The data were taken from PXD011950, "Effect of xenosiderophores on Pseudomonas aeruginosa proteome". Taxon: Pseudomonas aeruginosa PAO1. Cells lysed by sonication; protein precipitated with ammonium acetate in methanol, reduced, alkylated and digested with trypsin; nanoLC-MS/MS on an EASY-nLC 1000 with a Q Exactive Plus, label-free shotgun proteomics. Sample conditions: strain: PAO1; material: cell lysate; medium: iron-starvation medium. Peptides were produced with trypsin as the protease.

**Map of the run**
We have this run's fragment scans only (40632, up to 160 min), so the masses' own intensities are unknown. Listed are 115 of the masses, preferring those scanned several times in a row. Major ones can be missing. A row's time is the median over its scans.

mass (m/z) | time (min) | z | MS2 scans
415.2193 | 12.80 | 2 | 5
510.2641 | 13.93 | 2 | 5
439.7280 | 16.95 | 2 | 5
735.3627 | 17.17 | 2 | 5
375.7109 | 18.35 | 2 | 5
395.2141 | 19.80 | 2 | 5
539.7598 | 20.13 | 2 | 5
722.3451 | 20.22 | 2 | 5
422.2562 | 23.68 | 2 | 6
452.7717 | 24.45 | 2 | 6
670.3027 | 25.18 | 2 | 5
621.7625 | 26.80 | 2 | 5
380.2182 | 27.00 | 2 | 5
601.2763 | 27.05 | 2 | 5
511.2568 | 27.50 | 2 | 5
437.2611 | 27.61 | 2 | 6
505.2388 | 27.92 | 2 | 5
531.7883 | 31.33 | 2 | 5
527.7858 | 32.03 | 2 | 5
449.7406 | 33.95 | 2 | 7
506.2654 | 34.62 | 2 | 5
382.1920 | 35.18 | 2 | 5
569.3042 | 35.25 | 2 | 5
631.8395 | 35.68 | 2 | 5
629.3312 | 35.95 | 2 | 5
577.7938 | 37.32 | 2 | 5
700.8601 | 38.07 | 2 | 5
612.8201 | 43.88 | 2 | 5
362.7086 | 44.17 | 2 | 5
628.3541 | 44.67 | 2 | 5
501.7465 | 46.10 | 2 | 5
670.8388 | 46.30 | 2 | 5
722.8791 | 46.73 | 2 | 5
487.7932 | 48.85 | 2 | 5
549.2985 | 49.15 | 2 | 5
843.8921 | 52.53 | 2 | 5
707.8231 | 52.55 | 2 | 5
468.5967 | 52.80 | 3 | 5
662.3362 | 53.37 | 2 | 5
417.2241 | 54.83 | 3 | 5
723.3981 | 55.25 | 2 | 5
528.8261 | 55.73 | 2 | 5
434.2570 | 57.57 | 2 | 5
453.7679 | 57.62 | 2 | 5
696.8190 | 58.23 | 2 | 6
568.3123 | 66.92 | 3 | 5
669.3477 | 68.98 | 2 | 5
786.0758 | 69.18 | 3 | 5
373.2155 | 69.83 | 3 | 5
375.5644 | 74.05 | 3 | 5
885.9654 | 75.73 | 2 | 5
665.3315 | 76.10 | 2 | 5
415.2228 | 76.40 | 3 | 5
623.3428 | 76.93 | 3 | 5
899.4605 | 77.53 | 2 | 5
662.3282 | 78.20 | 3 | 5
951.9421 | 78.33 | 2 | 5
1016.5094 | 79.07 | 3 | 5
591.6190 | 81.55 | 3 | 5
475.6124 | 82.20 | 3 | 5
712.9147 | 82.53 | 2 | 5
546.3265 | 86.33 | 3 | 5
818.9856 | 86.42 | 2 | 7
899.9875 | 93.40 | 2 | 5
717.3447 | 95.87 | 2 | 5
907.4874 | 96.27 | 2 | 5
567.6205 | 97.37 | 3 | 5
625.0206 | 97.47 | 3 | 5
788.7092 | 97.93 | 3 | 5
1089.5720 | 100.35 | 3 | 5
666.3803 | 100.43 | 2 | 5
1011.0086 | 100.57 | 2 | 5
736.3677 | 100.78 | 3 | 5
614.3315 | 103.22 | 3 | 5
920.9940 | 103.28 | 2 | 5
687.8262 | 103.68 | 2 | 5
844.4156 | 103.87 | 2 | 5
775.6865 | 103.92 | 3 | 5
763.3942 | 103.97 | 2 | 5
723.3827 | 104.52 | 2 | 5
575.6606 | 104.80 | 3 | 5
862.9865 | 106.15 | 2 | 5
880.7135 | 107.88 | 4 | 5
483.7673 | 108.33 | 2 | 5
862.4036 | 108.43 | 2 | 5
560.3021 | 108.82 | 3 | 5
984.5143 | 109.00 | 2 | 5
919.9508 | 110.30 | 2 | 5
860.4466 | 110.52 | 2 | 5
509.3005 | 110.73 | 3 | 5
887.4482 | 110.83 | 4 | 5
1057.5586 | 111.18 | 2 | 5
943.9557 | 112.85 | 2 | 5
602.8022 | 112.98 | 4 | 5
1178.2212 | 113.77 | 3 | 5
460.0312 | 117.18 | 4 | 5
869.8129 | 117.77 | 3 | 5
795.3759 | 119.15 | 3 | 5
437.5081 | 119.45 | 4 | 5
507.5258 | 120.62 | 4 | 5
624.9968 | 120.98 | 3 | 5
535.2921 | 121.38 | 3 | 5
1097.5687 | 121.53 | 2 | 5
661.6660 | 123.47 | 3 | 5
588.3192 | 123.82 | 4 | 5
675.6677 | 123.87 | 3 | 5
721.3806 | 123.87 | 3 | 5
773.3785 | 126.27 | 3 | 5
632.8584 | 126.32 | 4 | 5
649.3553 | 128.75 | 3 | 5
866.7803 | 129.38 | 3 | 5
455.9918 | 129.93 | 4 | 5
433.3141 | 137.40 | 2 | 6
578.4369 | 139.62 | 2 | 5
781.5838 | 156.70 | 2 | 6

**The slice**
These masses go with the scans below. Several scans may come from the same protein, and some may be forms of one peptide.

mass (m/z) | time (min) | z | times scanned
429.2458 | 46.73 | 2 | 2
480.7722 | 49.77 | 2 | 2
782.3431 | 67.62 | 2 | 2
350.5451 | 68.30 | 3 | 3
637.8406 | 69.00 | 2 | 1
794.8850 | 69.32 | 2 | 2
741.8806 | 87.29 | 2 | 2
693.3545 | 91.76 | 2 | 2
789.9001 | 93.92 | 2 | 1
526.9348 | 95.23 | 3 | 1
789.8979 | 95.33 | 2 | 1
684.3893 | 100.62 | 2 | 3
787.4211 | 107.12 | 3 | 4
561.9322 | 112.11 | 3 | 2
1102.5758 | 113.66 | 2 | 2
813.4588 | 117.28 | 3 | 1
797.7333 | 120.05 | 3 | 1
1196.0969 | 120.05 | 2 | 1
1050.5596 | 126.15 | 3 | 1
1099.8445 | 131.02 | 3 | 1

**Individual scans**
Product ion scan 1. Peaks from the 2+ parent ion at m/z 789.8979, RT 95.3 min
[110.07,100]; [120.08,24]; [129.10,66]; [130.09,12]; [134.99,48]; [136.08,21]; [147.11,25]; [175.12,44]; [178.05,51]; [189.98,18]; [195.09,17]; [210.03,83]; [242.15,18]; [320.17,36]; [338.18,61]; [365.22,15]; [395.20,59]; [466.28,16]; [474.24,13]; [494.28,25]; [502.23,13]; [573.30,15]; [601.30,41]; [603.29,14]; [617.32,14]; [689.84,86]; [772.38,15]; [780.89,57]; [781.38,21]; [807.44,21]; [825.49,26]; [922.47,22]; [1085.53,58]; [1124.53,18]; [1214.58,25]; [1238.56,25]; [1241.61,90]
Best match: SLHGVYDSQNIFAK (99%)
Source protein: Probable HIT family protein (PA3295, Q9HYU8)
Assigned peaks: 147.11 (y1); 365.22 (y3); 807.44 (y7); 922.47 (y8); 1085.53 (y9); 1241.61 (y11); 689.84 (y12(2+)); 338.18 (b3); 395.20 (b4); 494.28 (b5); 1214.58 (b11); 129.10 (y1-H2O); 130.09 (y1-NH3); 320.17 (b3-H2O); 466.28 (a5); 780.89 (p-H2O(2+)); 781.38 (p-NH3(2+)); 195.09 (internal-HG); 110.07 (H immonium); 120.08 (F immonium); 136.08 (Y immonium)

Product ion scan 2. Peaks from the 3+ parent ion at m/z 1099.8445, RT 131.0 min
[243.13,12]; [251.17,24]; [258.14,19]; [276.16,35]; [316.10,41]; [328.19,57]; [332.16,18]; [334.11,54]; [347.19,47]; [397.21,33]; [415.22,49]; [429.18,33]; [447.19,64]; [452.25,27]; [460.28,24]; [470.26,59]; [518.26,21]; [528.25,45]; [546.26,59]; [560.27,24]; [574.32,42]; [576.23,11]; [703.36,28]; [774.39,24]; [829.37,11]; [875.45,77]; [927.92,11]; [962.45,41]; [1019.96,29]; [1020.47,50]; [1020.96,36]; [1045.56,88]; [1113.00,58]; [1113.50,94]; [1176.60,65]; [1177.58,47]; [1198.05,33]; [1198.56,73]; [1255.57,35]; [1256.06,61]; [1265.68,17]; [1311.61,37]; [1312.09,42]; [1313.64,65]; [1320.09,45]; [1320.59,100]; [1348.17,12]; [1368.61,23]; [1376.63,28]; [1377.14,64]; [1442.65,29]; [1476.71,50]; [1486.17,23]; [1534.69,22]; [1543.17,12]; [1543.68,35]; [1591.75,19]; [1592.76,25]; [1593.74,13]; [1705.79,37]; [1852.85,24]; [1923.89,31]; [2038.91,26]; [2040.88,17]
Best match: LVDSMIEDGLWDAFNDYHMGITAENLAEK (99%)
Source protein: Acetyl-CoA acetyltransferase (atoB, Q9I2A8)
Assigned peaks: 276.16 (y2); 347.19 (y3); 460.28 (y4); 574.32 (y5); 703.36 (y6); 774.39 (y7); 875.45 (y8); 1045.56 (y10); 1176.60 (y11); 1313.64 (y12); 1476.71 (y13); 1591.75 (y14); 1705.79 (y15); 1852.85 (y16); 1923.89 (y17); 962.45 (y17(2+)); 2038.91 (y18); 1019.96 (y18(2+)); 1113.00 (y19(2+)); 1198.05 (y21(2+)); 1255.57 (y22(2+)); 1320.09 (y23(2+)); 1376.63 (y24(2+)); 1543.17 (y27(2+)); 328.19 (b3); 415.22 (b4); 546.26 (b5); 258.14 (y2-H2O); 1534.69 (y27-NH3(2+)); 397.21 (b4-H2O); 528.25 (b5-H2O); 518.26 (a5); 243.13 (internal-IE); 316.10 (internal-DSM-H2O); 334.11 (internal-DSM); 447.19 (internal-DSMI); 1113.50 (y19(2+) M+1); 1198.56 (y21(2+) M+1); 1256.06 (y22(2+) M+1); 1320.59 (y23(2+) M+1); 1377.14 (y24(2+) M+1); 1592.76 (y14 M+1)

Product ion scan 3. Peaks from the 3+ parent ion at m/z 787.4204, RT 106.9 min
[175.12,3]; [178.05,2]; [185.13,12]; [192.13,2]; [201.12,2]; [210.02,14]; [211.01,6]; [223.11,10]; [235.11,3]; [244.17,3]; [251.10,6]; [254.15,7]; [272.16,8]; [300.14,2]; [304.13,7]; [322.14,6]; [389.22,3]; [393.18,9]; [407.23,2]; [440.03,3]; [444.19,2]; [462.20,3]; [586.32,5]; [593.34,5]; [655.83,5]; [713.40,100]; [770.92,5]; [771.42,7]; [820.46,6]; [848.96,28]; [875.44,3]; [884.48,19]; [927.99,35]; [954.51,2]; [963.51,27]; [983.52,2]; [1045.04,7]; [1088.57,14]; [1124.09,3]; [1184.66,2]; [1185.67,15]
Best match: IASYASAGVDPAIMGIGPVSATRR (90%)
Source protein: Acetyl-CoA acetyltransferase (atoB, Q9I2A8)
Assigned peaks: 175.12 (y1); 713.40 (y14(2+)); 770.92 (y15(2+)); 820.46 (y16(2+)); 848.96 (y17(2+)); 884.48 (y18(2+)); 927.99 (y19(2+)); 963.51 (y20(2+)); 1045.04 (y21(2+)); 1088.57 (y22(2+)); 1124.09 (y23(2+)); 185.13 (b2); 272.16 (b3); 954.51 (y20-H2O(2+)); 254.15 (b3-H2O); 244.17 (a3); 223.11 (internal-SY-CO); 235.11 (internal-YA); 251.10 (internal-SY); 304.13 (internal-ASY-H2O); 322.14 (internal-ASY); 393.18 (internal-ASYA); 771.42 (y15(2+) M+1)

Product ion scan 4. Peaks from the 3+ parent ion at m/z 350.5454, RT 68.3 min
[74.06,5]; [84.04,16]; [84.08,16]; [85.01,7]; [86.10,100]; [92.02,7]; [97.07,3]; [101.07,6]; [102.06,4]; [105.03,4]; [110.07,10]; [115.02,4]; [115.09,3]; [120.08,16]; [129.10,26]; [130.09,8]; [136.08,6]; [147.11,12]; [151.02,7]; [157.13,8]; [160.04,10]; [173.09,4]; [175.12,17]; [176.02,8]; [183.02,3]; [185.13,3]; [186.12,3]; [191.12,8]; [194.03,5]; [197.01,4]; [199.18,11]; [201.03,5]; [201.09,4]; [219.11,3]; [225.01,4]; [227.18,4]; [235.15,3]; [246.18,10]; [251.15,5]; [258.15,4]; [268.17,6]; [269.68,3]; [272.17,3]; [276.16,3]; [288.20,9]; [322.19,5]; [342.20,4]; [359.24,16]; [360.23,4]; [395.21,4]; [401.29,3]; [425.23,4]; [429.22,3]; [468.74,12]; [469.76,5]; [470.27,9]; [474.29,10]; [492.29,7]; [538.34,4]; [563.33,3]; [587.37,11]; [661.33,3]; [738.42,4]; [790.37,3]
Best match: ALHLGAQAIR (99%)
Source protein: Acetyl-CoA acetyltransferase (atoB, Q9I2A8)
Assigned peaks: 175.12 (y1); 288.20 (y2); 359.24 (y3); 185.13 (b2); 322.19 (b3); 492.29 (b5); 563.33 (b6); 470.27 (y4-NH3); 157.13 (a2); 84.04 (Q-NH3 immonium); 86.10 (L/I immonium); 101.07 (Q immonium); 110.07 (H immonium)

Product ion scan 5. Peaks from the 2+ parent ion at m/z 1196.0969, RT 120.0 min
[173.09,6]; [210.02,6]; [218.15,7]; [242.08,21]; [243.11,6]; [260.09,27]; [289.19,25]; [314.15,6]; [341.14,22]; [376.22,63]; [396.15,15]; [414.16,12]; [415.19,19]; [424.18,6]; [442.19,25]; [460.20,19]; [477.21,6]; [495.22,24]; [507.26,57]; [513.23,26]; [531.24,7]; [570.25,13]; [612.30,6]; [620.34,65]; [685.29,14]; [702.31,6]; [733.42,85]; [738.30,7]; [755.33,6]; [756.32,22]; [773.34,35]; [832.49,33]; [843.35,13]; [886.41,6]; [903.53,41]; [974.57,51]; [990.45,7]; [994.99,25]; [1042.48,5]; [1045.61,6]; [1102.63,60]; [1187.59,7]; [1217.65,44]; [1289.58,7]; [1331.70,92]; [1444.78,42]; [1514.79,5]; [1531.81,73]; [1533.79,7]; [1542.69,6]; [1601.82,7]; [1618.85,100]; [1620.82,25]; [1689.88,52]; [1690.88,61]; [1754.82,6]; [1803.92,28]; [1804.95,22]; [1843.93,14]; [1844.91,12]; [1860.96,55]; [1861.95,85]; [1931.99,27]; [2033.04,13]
Best match: DGSVTAGNASSLNDGAAAVLLMSAAK (99%)
Source protein: Acetyl-CoA acetyltransferase (atoB, Q9I2A8)
Assigned peaks: 218.15 (y2); 289.19 (y3); 376.22 (y4); 507.26 (y5); 620.34 (y6); 733.42 (y7); 832.49 (y8); 903.53 (y9); 974.57 (y10); 1045.61 (y11); 1102.63 (y12); 1217.65 (y13); 1331.70 (y14); 1444.78 (y15); 1531.81 (y16); 1618.85 (y17); 1689.88 (y18); 1803.92 (y19); 1860.96 (y20); 1931.99 (y21); 2033.04 (y22); 260.09 (b3); 460.20 (b5); 531.24 (b6); 702.31 (b8); 773.34 (b9); 1514.79 (y16-NH3); 1601.82 (y17-NH3); 1843.93 (y20-NH3); 242.08 (b3-H2O); 341.14 (b4-H2O); 442.19 (b5-H2O); 513.23 (b6-H2O); 570.25 (b7-H2O); 755.33 (b9-H2O); 756.32 (b9-NH3); 843.35 (b10-NH3); 1042.48 (b12-H2O); 1754.82 (b20-NH3); 1187.59 (p-NH3(2+)); 173.09 (internal-TA); 243.11 (internal-AGN); 314.15 (internal-AGNA); 1690.88 (y18 M+1); 1861.95 (y20 M+1)

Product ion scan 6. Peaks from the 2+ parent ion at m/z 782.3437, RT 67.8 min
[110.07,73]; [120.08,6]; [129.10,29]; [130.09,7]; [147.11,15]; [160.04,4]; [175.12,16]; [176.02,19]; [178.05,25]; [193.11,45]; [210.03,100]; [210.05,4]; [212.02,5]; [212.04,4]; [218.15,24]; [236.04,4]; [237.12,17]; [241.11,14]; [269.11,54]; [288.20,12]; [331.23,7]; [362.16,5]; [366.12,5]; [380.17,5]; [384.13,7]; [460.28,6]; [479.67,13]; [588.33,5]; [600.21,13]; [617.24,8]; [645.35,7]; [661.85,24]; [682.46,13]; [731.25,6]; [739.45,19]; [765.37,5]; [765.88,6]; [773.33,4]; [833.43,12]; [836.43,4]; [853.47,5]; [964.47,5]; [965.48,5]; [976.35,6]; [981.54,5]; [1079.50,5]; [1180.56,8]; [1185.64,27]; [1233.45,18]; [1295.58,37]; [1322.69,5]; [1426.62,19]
Best match: HMDTDMSSAQELAK (99%)
Source protein: ABC transporter substrate-binding protein (PA3250, Q9HYZ0)
Assigned peaks: 147.11 (y1); 218.15 (y2); 331.23 (y3); 460.28 (y4); 588.33 (y5); 833.43 (y8); 964.47 (y9); 1079.50 (y10); 1180.56 (y11); 1295.58 (y12); 1426.62 (y13); 269.11 (b2); 384.13 (b3); 600.21 (b5); 731.25 (b6); 976.35 (b9); 1233.45 (b11); 617.24 (b11(2+)); 129.10 (y1-H2O); 130.09 (y1-NH3); 366.12 (b3-H2O); 479.67 (b9-H2O(2+)); 241.11 (a2); 773.33 (p-H2O(2+)); 110.07 (H immonium)
Probable second peptide in the scan: NQHGFQNPTGPIVR (2+, m/z 782.90): 175.12 (y1); 380.17 (b3); 739.45 (y7); 981.54 (y9); 1185.64 (y11); 1322.69 (y12)

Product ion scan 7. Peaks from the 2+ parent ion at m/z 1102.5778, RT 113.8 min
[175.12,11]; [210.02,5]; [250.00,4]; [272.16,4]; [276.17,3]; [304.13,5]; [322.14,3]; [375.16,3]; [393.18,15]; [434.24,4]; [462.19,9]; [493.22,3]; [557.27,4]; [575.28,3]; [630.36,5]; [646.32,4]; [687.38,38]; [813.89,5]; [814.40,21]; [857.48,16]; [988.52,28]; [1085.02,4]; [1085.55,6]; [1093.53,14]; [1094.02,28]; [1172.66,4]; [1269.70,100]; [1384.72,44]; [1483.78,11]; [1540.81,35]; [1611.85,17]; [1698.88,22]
Best match: IASYASAGVDPAIMGIGPVSATR (99%)
Source protein: Acetyl-CoA acetyltransferase (atoB, Q9I2A8)
Assigned peaks: 175.12 (y1); 276.17 (y2); 434.24 (y4); 630.36 (y6); 687.38 (y7); 857.48 (y9); 988.52 (y10); 1172.66 (y12); 1269.70 (y13); 1384.72 (y14); 1483.78 (y15); 1540.81 (y16); 1611.85 (y17); 1698.88 (y18); 272.16 (b3); 575.28 (b6-H2O); 646.32 (b7-H2O); 304.13 (internal-ASY-H2O); 322.14 (internal-ASY); 393.18 (internal-ASYA)

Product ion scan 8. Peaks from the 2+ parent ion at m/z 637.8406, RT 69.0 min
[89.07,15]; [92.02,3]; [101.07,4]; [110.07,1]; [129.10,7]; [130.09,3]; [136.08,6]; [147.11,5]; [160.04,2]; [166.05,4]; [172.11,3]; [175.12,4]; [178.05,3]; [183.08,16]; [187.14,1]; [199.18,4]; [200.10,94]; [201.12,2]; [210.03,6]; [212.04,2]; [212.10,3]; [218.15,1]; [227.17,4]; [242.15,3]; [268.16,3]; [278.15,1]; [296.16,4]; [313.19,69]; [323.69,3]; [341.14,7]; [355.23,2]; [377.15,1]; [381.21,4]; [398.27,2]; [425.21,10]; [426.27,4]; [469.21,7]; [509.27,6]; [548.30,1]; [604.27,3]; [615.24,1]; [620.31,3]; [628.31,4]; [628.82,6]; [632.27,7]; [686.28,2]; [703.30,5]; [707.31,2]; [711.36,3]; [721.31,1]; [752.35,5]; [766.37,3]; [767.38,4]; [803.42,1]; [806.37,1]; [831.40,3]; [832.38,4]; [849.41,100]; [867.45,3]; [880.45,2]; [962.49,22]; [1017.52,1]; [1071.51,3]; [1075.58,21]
Best match: AQLLPNEQYAK (99%)
Source protein: ABC transporter substrate-binding protein (PA3250, Q9HYZ0)
Assigned peaks: 147.11 (y1); 218.15 (y2); 381.21 (y3); 509.27 (y4); 752.35 (y6); 849.41 (y7); 425.21 (y7(2+)); 962.49 (y8); 1075.58 (y9); 200.10 (b2); 313.19 (b3); 426.27 (b4); 129.10 (y1-H2O); 130.09 (y1-NH3); 201.12 (y2-NH3); 620.31 (y5-H2O); 831.40 (y7-H2O); 832.38 (y7-NH3); 183.08 (b2-NH3); 296.16 (b3-NH3); 172.11 (a2); 398.27 (a4); 199.18 (internal-LL-CO); 212.10 (internal-PN); 227.17 (internal-LL); 242.15 (internal-QL); 341.14 (internal-PNE); 355.23 (internal-QLL); 469.21 (internal-PNEQ); 632.27 (internal-PNEQY); 703.30 (internal-PNEQYA); 101.07 (Q immonium); 136.08 (Y immonium)

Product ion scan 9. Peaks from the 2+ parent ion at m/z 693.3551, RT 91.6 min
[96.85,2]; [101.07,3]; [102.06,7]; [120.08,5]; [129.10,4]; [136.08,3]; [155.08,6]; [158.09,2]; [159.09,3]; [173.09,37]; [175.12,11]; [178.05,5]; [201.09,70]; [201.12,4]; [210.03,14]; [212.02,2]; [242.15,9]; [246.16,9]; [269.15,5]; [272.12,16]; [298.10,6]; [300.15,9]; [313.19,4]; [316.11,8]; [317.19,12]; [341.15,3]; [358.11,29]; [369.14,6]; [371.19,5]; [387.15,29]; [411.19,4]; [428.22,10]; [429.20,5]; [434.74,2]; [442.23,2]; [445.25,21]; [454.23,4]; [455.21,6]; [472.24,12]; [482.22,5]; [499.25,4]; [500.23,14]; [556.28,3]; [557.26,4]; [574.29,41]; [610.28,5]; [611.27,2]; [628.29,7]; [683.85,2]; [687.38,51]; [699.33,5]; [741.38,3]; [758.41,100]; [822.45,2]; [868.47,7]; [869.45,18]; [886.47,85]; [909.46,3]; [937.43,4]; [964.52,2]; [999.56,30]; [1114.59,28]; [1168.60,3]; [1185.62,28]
Best match: AEADLQALEQAAR (99%)
Source protein: ABC transporter substrate-binding protein (PA3250, Q9HYZ0)
Assigned peaks: 175.12 (y1); 246.16 (y2); 317.19 (y3); 445.25 (y4); 574.29 (y5); 687.38 (y6); 758.41 (y7); 886.47 (y8); 999.56 (y9); 1114.59 (y10); 1185.62 (y11); 201.09 (b2); 272.12 (b3); 387.15 (b4); 500.23 (b5); 628.29 (b6); 699.33 (b7); 158.09 (y1-NH3); 556.28 (y5-H2O); 741.38 (y7-NH3); 868.47 (y8-H2O); 869.45 (y8-NH3); 434.74 (y8-H2O(2+)); 1168.60 (y11-NH3); 369.14 (b4-H2O); 482.22 (b5-H2O); 610.28 (b6-H2O); 611.27 (b6-NH3); 173.09 (a2); 472.24 (a5); 242.15 (internal-LQ); 298.10 (internal-EAD-H2O); 300.15 (internal-ADL); 313.19 (internal-LQA); 316.11 (internal-EAD); 371.19 (internal-LEQ); 428.22 (internal-ADLQ); 429.20 (internal-EADL); 101.07 (Q immonium); 102.06 (E immonium)

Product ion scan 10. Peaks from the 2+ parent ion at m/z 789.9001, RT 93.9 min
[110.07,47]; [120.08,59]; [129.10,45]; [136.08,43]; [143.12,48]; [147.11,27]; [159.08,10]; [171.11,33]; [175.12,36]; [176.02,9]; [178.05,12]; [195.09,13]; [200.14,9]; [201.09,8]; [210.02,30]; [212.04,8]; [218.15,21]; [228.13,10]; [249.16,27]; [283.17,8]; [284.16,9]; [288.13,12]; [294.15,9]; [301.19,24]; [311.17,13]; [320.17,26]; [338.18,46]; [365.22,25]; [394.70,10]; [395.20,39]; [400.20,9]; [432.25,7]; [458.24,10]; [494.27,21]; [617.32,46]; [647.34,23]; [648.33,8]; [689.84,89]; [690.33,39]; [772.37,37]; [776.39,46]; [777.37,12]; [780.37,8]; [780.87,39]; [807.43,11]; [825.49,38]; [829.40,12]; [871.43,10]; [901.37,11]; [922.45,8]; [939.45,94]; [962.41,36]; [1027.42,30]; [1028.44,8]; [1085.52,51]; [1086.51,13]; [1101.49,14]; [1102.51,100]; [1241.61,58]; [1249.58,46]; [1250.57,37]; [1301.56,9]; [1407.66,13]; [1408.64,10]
The same precursor as scan 1. The peaks in common include that scan's b5, y1, y3, y7, y8, y9, y11 and y12(2+).
Best match: SLHGVYDSQNIFAK (99%)
Source protein: Probable HIT family protein (PA3295, Q9HYU8)
Assigned peaks: 147.11 (y1); 218.15 (y2); 365.22 (y3); 807.43 (y7); 922.45 (y8); 1085.52 (y9); 1241.61 (y11); 689.84 (y12(2+)); 338.18 (b3); 395.20 (b4); 494.27 (b5); 1101.49 (b10); 129.10 (y1-H2O); 200.14 (y2-H2O); 320.17 (b3-H2O); 294.15 (internal-HGV); 110.07 (H immonium); 120.08 (F immonium); 136.08 (Y immonium)
Probable second peptide in the scan: GIGTFYYETNSVAR (2+, m/z 789.38): 171.11 (b2); 175.12 (y1); 228.13 (b3); 432.25 (y4); 647.34 (y6); 776.39 (y7); 939.45 (y8); 1102.51 (y9); 1249.58 (y10)

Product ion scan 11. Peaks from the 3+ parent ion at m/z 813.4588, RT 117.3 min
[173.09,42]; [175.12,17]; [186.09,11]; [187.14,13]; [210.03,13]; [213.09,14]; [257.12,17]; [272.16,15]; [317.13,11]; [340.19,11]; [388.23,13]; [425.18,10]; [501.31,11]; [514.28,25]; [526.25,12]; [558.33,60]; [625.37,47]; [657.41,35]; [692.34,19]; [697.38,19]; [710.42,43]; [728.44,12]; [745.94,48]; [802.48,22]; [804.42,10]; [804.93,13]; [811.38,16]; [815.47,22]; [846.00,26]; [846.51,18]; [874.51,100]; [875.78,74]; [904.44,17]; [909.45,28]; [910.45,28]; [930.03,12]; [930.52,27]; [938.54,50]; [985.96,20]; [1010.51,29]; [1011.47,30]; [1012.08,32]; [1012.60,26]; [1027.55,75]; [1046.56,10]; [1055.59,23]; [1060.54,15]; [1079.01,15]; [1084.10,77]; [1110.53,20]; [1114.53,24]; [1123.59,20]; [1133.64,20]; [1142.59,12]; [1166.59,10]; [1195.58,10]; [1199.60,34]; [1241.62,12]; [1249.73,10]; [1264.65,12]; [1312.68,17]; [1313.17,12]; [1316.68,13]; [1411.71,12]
Best match: TAVGSFQGSLAGIPAPELGAAVIRR (99%)
Source protein: Acetyl-CoA acetyltransferase (atoB, Q9I2A8)
Assigned peaks: 175.12 (y1); 1249.73 (y12); 625.37 (y12(2+)); 710.42 (y14(2+)); 745.94 (y15(2+)); 802.48 (y16(2+)); 846.00 (y17(2+)); 874.51 (y18(2+)); 938.54 (y19(2+)); 1012.08 (y20(2+)); 1055.59 (y21(2+)); 1084.10 (y22(2+)); 1133.64 (y23(2+)); 173.09 (b2); 272.16 (b3); 930.03 (y19-NH3(2+)); 340.19 (internal-PEL)

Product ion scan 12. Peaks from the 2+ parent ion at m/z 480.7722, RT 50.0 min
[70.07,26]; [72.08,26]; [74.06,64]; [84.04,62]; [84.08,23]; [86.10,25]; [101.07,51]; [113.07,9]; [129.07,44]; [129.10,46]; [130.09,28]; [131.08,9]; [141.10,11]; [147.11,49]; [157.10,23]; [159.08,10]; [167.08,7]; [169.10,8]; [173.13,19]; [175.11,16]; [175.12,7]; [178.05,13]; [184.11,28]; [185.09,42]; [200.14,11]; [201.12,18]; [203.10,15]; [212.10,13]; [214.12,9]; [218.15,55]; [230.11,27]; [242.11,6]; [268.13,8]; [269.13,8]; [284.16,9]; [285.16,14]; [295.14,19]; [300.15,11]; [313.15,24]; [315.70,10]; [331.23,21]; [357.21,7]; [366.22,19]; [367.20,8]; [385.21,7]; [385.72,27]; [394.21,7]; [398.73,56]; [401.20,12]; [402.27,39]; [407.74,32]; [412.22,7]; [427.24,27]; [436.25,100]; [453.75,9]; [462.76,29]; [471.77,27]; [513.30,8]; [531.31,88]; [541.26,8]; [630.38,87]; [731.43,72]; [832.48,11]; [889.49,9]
Best match: AGTTVEALAK (99%)
Source protein: Acetyl-CoA acetyltransferase (atoB, Q9I2A8)
Assigned peaks: 147.11 (y1); 218.15 (y2); 331.23 (y3); 402.27 (y4); 531.31 (y5); 630.38 (y6); 315.70 (y6(2+)); 731.43 (y7); 366.22 (y7(2+)); 832.48 (y8); 889.49 (y9); 129.07 (b2); 230.11 (b3); 129.10 (y1-H2O); 130.09 (y1-NH3); 200.14 (y2-H2O); 201.12 (y2-NH3); 513.30 (y5-H2O); 357.21 (y7-H2O(2+)); 407.74 (y8-H2O(2+)); 436.25 (y9-H2O(2+)); 212.10 (b3-H2O); 313.15 (b4-H2O); 412.22 (b5-H2O); 541.26 (b6-H2O); 101.07 (a2); 471.77 (p-H2O(2+)); 131.08 (internal-GT-CO); 159.08 (internal-GT); 175.11 (internal-TT-CO); 185.09 (internal-TT-H2O); 203.10 (internal-TT); 300.15 (internal-VEA); 385.21 (internal-EALA); 401.20 (internal-TVEA); 72.08 (V immonium); 74.06 (T immonium); 84.04 (E-H2O immonium); 84.08 (K-NH3 immonium); 86.10 (L/I immonium)

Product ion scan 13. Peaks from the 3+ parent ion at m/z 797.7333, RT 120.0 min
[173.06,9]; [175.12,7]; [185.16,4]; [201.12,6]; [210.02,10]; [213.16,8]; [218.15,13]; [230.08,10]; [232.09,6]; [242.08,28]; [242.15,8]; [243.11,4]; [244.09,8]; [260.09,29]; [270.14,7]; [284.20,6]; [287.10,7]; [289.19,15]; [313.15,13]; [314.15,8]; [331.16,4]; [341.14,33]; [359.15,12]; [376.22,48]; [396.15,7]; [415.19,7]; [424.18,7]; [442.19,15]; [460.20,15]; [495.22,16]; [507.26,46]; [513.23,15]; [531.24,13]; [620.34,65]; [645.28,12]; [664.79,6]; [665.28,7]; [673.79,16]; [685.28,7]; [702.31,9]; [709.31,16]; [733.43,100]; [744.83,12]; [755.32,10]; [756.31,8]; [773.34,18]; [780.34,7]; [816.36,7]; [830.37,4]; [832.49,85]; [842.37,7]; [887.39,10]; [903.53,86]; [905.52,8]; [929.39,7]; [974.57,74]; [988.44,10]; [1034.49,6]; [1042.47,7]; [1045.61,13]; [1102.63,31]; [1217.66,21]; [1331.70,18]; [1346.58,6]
The same neutral mass as scan 5, at another charge and at about the same time. The peaks in common include that scan's y7, y8, y9, y10, y11, y12, y13 and y14.
Best match: DGSVTAGNASSLNDGAAAVLLMSAAK (99%)
Source protein: Acetyl-CoA acetyltransferase (atoB, Q9I2A8)
Assigned peaks: 218.15 (y2); 289.19 (y3); 376.22 (y4); 507.26 (y5); 620.34 (y6); 733.43 (y7); 832.49 (y8); 903.53 (y9); 974.57 (y10); 1045.61 (y11); 1102.63 (y12); 1217.66 (y13); 1331.70 (y14); 173.06 (b2); 260.09 (b3); 359.15 (b4); 460.20 (b5); 531.24 (b6); 702.31 (b8); 773.34 (b9); 1346.58 (b15); 201.12 (y2-NH3); 242.08 (b3-H2O); 341.14 (b4-H2O); 442.19 (b5-H2O); 513.23 (b6-H2O); 685.28 (b8-NH3); 755.32 (b9-H2O); 756.31 (b9-NH3); 842.37 (b10-H2O); 929.39 (b11-H2O); 1042.47 (b12-H2O); 232.09 (a3); 331.16 (a4); 185.16 (internal-VL-CO); 213.16 (internal-VL); 230.08 (internal-ND); 242.15 (internal-AAV); 243.11 (internal-AGN); 244.09 (internal-DGA); 284.20 (internal-AVL); 287.10 (internal-NDG)

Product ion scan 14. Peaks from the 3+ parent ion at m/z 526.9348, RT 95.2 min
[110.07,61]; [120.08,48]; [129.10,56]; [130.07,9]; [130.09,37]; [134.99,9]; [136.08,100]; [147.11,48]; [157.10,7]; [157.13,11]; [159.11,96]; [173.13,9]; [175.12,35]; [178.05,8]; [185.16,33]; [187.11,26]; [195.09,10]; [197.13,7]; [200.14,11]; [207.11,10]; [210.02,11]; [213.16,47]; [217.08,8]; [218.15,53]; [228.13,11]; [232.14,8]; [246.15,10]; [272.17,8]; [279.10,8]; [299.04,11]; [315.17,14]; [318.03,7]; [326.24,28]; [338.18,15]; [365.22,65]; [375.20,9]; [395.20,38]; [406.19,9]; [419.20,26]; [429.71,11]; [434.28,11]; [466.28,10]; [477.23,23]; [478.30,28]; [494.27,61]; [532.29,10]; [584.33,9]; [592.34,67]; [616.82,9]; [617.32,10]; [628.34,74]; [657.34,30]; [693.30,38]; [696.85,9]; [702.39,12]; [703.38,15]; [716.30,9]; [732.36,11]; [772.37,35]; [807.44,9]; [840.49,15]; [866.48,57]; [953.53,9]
The same neutral mass as scan 1, in a different charge state and at about the same time. The peaks in common include scan 1's b3, b4, b5, y1, y3 and y7.
Best match: SLHGVYDSQNIFAK (99%)
Source protein: Probable HIT family protein (PA3295, Q9HYU8)
Assigned peaks: 147.11 (y1); 218.15 (y2); 365.22 (y3); 478.30 (y4); 592.34 (y5); 807.44 (y7); 338.18 (b3); 395.20 (b4); 494.27 (b5); 657.34 (b6); 772.37 (b7); 129.10 (y1-H2O); 130.09 (y1-NH3); 200.14 (y2-H2O); 703.38 (y6-NH3); 173.13 (a2); 466.28 (a5); 157.10 (internal-GV); 195.09 (internal-HG); 228.13 (internal-NI); 279.10 (internal-YD); 375.20 (internal-NIF); 110.07 (H immonium); 120.08 (F immonium); 136.08 (Y immonium)

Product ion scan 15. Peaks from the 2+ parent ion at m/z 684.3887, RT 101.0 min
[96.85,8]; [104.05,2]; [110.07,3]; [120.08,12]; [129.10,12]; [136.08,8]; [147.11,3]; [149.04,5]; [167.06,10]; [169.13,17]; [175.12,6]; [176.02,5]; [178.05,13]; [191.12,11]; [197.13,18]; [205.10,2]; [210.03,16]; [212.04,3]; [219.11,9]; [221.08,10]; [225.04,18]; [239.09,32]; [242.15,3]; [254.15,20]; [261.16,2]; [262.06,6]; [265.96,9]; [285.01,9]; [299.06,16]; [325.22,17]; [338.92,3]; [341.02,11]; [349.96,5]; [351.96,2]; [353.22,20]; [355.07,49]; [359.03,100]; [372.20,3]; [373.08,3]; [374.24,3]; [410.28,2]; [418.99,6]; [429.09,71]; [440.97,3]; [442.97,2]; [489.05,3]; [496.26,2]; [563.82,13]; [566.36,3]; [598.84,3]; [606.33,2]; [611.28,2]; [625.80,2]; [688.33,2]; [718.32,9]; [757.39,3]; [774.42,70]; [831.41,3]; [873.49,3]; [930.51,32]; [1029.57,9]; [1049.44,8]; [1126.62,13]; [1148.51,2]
Best match: AGLPVGVPAMTLNK (99%)
Source protein: Acetyl-CoA acetyltransferase (atoB, Q9I2A8)
Assigned peaks: 147.11 (y1); 261.16 (y2); 374.24 (y3); 606.33 (y5); 774.42 (y7); 873.49 (y8); 930.51 (y9); 1029.57 (y10); 1126.62 (y11); 563.82 (y11(2+)); 242.15 (b3); 129.10 (y1-H2O); 757.39 (y7-NH3); 254.15 (internal-PVG); 353.22 (internal-PVGV); 104.05 (M immonium)

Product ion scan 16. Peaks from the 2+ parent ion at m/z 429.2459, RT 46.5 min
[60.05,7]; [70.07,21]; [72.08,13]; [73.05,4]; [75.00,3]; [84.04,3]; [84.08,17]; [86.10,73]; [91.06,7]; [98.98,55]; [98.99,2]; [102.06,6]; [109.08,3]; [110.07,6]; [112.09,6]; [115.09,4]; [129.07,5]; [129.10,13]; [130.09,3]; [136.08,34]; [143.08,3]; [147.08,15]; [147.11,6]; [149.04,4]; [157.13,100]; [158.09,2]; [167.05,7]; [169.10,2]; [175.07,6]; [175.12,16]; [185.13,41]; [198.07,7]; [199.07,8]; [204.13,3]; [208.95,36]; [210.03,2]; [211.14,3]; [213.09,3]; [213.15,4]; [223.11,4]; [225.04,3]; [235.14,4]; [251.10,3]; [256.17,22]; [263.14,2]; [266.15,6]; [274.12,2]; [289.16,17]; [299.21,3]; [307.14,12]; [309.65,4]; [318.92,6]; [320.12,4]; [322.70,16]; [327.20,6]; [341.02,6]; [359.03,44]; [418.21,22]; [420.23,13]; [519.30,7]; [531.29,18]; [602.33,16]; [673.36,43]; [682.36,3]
Best match: AIAAIEGGR (99%)
Source protein: Acetyl-CoA acetyltransferase (atoB, Q9I2A8)
Assigned peaks: 175.12 (y1); 289.16 (y3); 418.21 (y4); 531.29 (y5); 266.15 (y5(2+)); 602.33 (y6); 673.36 (y7); 185.13 (b2); 256.17 (b3); 327.20 (b4); 158.09 (y1-NH3); 157.13 (a2); 299.21 (a4); 115.09 (internal-AA-CO); 143.08 (internal-AA); 84.04 (E-H2O immonium); 86.10 (L/I immonium); 102.06 (E immonium); 112.09 (R-NH3 immonium)

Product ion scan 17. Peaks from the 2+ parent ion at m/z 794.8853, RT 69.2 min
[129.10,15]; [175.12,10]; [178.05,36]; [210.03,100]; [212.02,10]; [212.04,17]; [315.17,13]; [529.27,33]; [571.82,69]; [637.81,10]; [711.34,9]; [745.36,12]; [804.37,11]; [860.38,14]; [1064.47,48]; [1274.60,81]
Best match: KGEPLGFDTDEQPR (90%)
Source protein: Acetyl-CoA acetyltransferase (atoB, Q9I2A8)
Assigned peaks: 175.12 (y1); 529.27 (y4); 745.36 (y6); 860.38 (y7); 1064.47 (y9); 1274.60 (y11); 637.81 (y11(2+)); 315.17 (b3)

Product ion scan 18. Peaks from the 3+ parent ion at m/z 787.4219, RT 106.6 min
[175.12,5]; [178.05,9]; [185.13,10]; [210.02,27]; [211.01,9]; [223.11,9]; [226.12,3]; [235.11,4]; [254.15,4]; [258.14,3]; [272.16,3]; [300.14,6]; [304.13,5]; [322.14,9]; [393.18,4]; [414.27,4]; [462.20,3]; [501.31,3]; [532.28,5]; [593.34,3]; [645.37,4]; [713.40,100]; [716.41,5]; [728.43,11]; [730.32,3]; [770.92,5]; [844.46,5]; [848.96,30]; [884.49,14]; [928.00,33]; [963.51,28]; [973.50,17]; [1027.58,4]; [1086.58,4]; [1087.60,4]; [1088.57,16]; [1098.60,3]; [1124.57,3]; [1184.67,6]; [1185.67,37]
The same precursor as scan 3 and at about the same time. Shared peaks include scan 3's y1, y14(2+), y15(2+), y17(2+), y18(2+), y19(2+), y20(2+) and y22(2+).
Best match: IASYASAGVDPAIMGIGPVSATRR (90%)
Source protein: Acetyl-CoA acetyltransferase (atoB, Q9I2A8)
Assigned peaks: 175.12 (y1); 713.40 (y14(2+)); 770.92 (y15(2+)); 848.96 (y17(2+)); 884.49 (y18(2+)); 928.00 (y19(2+)); 963.51 (y20(2+)); 1088.57 (y22(2+)); 185.13 (b2); 272.16 (b3); 254.15 (b3-H2O); 235.11 (internal-YA); 258.14 (internal-VSA); 304.13 (internal-ASY-H2O); 322.14 (internal-ASY); 393.18 (internal-ASYA)
Probable second peptide in the scan: ATADEIEQAIASAQR (2+, m/z 787.39): 532.28 (y5); 645.37 (y6); 844.46 (y8); 1086.58 (y10)

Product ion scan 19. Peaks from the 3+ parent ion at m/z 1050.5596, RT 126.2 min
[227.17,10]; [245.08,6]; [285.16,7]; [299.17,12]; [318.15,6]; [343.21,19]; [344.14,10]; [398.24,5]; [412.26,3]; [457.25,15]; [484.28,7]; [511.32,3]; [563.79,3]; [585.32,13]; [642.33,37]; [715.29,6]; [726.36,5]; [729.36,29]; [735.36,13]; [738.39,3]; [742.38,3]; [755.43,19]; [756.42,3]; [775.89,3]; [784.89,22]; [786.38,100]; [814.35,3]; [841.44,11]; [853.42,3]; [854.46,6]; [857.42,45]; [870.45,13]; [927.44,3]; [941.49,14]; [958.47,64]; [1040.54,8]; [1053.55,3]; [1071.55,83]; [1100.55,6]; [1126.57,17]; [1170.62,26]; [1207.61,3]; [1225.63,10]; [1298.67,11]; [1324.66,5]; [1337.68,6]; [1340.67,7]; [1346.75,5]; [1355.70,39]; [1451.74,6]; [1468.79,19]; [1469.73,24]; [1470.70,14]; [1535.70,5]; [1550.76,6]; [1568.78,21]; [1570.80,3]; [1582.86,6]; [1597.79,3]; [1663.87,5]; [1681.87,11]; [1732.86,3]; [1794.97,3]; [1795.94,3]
Best match: LLEQTGLDAGQVDEVILGQVLTAGSGQNPAR (90%)
Source protein: Acetyl-CoA acetyltransferase (atoB, Q9I2A8)
Assigned peaks: 343.21 (y3); 457.25 (y4); 642.33 (y6); 729.36 (y7); 786.38 (y8); 857.42 (y9); 958.47 (y10); 1071.55 (y11); 1170.62 (y12); 1298.67 (y13); 1355.70 (y14); 1468.79 (y15); 227.17 (b2); 484.28 (b4); 585.32 (b5); 755.43 (b7); 870.45 (b8); 941.49 (b9); 1126.57 (b11); 1225.63 (b12); 1340.67 (b13); 1469.73 (b14); 1568.78 (b15); 1681.87 (b16); 1794.97 (b17); 1053.55 (y11-H2O); 1337.68 (y14-H2O); 1451.74 (y15-NH3); 1324.66 (y27-H2O(2+)); 738.39 (b7-NH3); 853.42 (b8-NH3); 1207.61 (b12-H2O); 1550.76 (b15-H2O); 1663.87 (b16-H2O); 245.08 (internal-DE); 285.16 (internal-GQV); 299.17 (internal-LGQ); 344.14 (internal-VDE); 398.24 (internal-LGQV); 412.26 (internal-ILGQ)

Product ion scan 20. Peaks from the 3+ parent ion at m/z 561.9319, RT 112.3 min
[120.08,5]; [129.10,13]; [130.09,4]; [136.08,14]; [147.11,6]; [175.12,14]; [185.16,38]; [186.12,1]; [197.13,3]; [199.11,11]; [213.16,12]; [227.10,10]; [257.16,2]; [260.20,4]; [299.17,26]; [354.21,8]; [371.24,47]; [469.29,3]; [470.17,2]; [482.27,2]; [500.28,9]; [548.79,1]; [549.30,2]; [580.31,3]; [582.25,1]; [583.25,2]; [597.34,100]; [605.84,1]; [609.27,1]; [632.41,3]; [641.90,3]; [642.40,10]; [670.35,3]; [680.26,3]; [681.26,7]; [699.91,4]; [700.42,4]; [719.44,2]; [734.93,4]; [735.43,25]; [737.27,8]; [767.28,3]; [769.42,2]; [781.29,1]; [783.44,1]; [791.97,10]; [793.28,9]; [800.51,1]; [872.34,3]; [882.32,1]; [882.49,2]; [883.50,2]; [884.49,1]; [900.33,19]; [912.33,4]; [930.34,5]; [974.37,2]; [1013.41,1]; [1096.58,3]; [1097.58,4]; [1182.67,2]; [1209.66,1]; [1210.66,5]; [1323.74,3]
Best match: no confident match

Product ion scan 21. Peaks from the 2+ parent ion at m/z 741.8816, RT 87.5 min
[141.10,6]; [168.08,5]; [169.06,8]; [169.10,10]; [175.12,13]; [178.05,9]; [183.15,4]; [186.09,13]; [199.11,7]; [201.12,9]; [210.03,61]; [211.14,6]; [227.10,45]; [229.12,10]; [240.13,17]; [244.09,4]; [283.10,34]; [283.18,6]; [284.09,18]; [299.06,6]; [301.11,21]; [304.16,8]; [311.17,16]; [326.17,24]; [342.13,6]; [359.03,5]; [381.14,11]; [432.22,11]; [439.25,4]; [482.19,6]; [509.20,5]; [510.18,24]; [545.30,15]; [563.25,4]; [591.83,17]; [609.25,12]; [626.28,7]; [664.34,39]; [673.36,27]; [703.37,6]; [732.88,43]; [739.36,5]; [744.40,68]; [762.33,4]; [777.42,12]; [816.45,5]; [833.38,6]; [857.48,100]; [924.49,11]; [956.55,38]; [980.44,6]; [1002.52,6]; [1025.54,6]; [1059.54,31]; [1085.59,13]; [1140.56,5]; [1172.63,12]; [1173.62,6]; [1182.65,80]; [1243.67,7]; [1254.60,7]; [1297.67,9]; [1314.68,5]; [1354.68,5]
Best match: QGDPEVLAQLQER (99%)
Source protein: Probable HIT family protein (PA3295, Q9HYU8)
Assigned peaks: 175.12 (y1); 304.16 (y2); 432.22 (y3); 545.30 (y4); 673.36 (y5); 744.40 (y6); 857.48 (y7); 956.55 (y8); 1085.59 (y9); 1182.65 (y10); 591.83 (y10(2+)); 1297.67 (y11); 1354.68 (y12); 186.09 (b2); 301.11 (b3); 626.28 (b6); 739.36 (b7); 168.08 (b2-H2O); 169.06 (b2-NH3); 283.10 (b3-H2O); 284.09 (b3-NH3); 381.14 (b4-NH3); 509.20 (b5-H2O); 510.18 (b5-NH3); 609.25 (b6-NH3); 732.88 (p-H2O(2+)); 199.11 (internal-PE-CO); 201.12 (internal-EV-CO); 227.10 (internal-PE); 229.12 (internal-EV); 326.17 (internal-PEV); 342.13 (internal-DPE); 439.25 (internal-PEVL)

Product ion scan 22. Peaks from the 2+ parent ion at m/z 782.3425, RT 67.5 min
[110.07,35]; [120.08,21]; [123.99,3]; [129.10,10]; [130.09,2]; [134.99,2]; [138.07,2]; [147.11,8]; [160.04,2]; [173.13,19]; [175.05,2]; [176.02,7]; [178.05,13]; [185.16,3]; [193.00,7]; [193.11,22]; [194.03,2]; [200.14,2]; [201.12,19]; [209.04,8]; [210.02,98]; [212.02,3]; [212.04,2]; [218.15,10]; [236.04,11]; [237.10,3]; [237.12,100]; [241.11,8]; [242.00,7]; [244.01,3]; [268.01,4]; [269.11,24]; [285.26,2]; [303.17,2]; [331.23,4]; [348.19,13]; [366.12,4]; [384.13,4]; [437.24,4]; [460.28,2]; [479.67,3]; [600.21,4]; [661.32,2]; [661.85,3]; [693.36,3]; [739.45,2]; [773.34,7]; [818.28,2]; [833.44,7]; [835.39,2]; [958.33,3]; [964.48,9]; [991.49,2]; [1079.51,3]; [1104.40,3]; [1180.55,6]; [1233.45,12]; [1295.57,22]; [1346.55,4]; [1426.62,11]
The same precursor as scan 6 and at about the same time. Recurring here: scan 6's y3, y4, y8, y9, y10, y11, y12 and y13.
Best match: HMDTDMSSAQELAK (99%)
Source protein: ABC transporter substrate-binding protein (PA3250, Q9HYZ0)
Assigned peaks: 147.11 (y1); 218.15 (y2); 331.23 (y3); 460.28 (y4); 833.44 (y8); 964.48 (y9); 1079.51 (y10); 1180.55 (y11); 1295.57 (y12); 1426.62 (y13); 269.11 (b2); 384.13 (b3); 600.21 (b5); 818.28 (b7); 1104.40 (b10); 1233.45 (b11); 1346.55 (b12); 129.10 (y1-H2O); 130.09 (y1-NH3); 200.14 (y2-H2O); 201.12 (y2-NH3); 366.12 (b3-H2O); 958.33 (b9-H2O); 479.67 (b9-H2O(2+)); 241.11 (a2); 773.34 (p-H2O(2+)); 110.07 (H immonium)

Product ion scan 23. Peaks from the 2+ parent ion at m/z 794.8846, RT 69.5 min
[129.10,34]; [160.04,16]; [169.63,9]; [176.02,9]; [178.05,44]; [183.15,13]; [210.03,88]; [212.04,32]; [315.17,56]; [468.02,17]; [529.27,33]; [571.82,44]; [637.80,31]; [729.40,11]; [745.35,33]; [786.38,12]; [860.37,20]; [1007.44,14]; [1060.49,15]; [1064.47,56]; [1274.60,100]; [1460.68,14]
The same precursor as scan 17 and at about the same time. Recurring here: that scan's b3, y4, y6, y7, y9, y11 and y11(2+).
Best match: KGEPLGFDTDEQPR (99%)
Source protein: Acetyl-CoA acetyltransferase (atoB, Q9I2A8)
Assigned peaks: 529.27 (y4); 745.35 (y6); 860.37 (y7); 1007.44 (y8); 1064.47 (y9); 1274.60 (y11); 637.80 (y11(2+)); 1460.68 (y13); 315.17 (b3); 729.40 (b7); 1060.49 (b10); 786.38 (p-NH3(2+))

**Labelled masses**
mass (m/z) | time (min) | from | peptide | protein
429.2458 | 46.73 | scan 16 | AIAAIEGGR | atoB
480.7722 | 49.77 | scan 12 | AGTTVEALAK | atoB
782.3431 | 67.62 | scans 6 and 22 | HMDTDMSSAQELAK | ABC transporter substrate-binding protein (Q9HYZ0)
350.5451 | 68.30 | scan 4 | ALHLGAQAIR | atoB
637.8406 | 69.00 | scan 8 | AQLLPNEQYAK | ABC transporter substrate-binding protein (Q9HYZ0)
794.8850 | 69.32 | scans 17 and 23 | KGEPLGFDTDEQPR | atoB
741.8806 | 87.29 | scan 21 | QGDPEVLAQLQER | Probable HIT family protein (Q9HYU8)
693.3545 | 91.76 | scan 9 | AEADLQALEQAAR | ABC transporter substrate-binding protein (Q9HYZ0)
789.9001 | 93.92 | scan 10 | SLHGVYDSQNIFAK | Probable HIT family protein (Q9HYU8)
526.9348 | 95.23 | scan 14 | SLHGVYDSQNIFAK | Probable HIT family protein (Q9HYU8)
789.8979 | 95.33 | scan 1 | SLHGVYDSQNIFAK | Probable HIT family protein (Q9HYU8)
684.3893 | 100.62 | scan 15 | AGLPVGVPAMTLNK | atoB
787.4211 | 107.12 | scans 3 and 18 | IASYASAGVDPAIMGIGPVSATRR | atoB
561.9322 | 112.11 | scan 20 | no label | -
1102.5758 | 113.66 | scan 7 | IASYASAGVDPAIMGIGPVSATR | atoB
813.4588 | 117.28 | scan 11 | TAVGSFQGSLAGIPAPELGAAVIRR | atoB
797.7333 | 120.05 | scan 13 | DGSVTAGNASSLNDGAAAVLLMSAAK | atoB
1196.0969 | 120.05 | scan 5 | DGSVTAGNASSLNDGAAAVLLMSAAK | atoB
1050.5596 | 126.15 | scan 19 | LLEQTGLDAGQVDEVILGQVLTAGSGQNPAR | atoB
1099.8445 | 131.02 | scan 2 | LVDSMIEDGLWDAFNDYHMGITAENLAEK | atoB

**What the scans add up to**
- Scans 1, 10, 14 and 21: 2 peptides of Probable HIT family protein (PA3295, Q9HYU8). These scans cover residues 2-15 and 126-138 of its 145 residues.
- Scans 2, 3, 4, 5, 7, 11, 12, 13, 15, 16, 17, 18, 19 and 23: 11 peptides of Acetyl-CoA acetyltransferase (atoB, Q9I2A8). These scans cover residues 12-67, 73-86, 94-103, 139-167, 186-194, 208-231, 239-264 and 276-299 of its 393 residues.
- Scans 6, 8, 9 and 22: 3 peptides of ABC transporter substrate-binding protein (PA3250, Q9HYZ0). These scans cover residues 23-35, 67-80 and 312-322 of its 352 residues.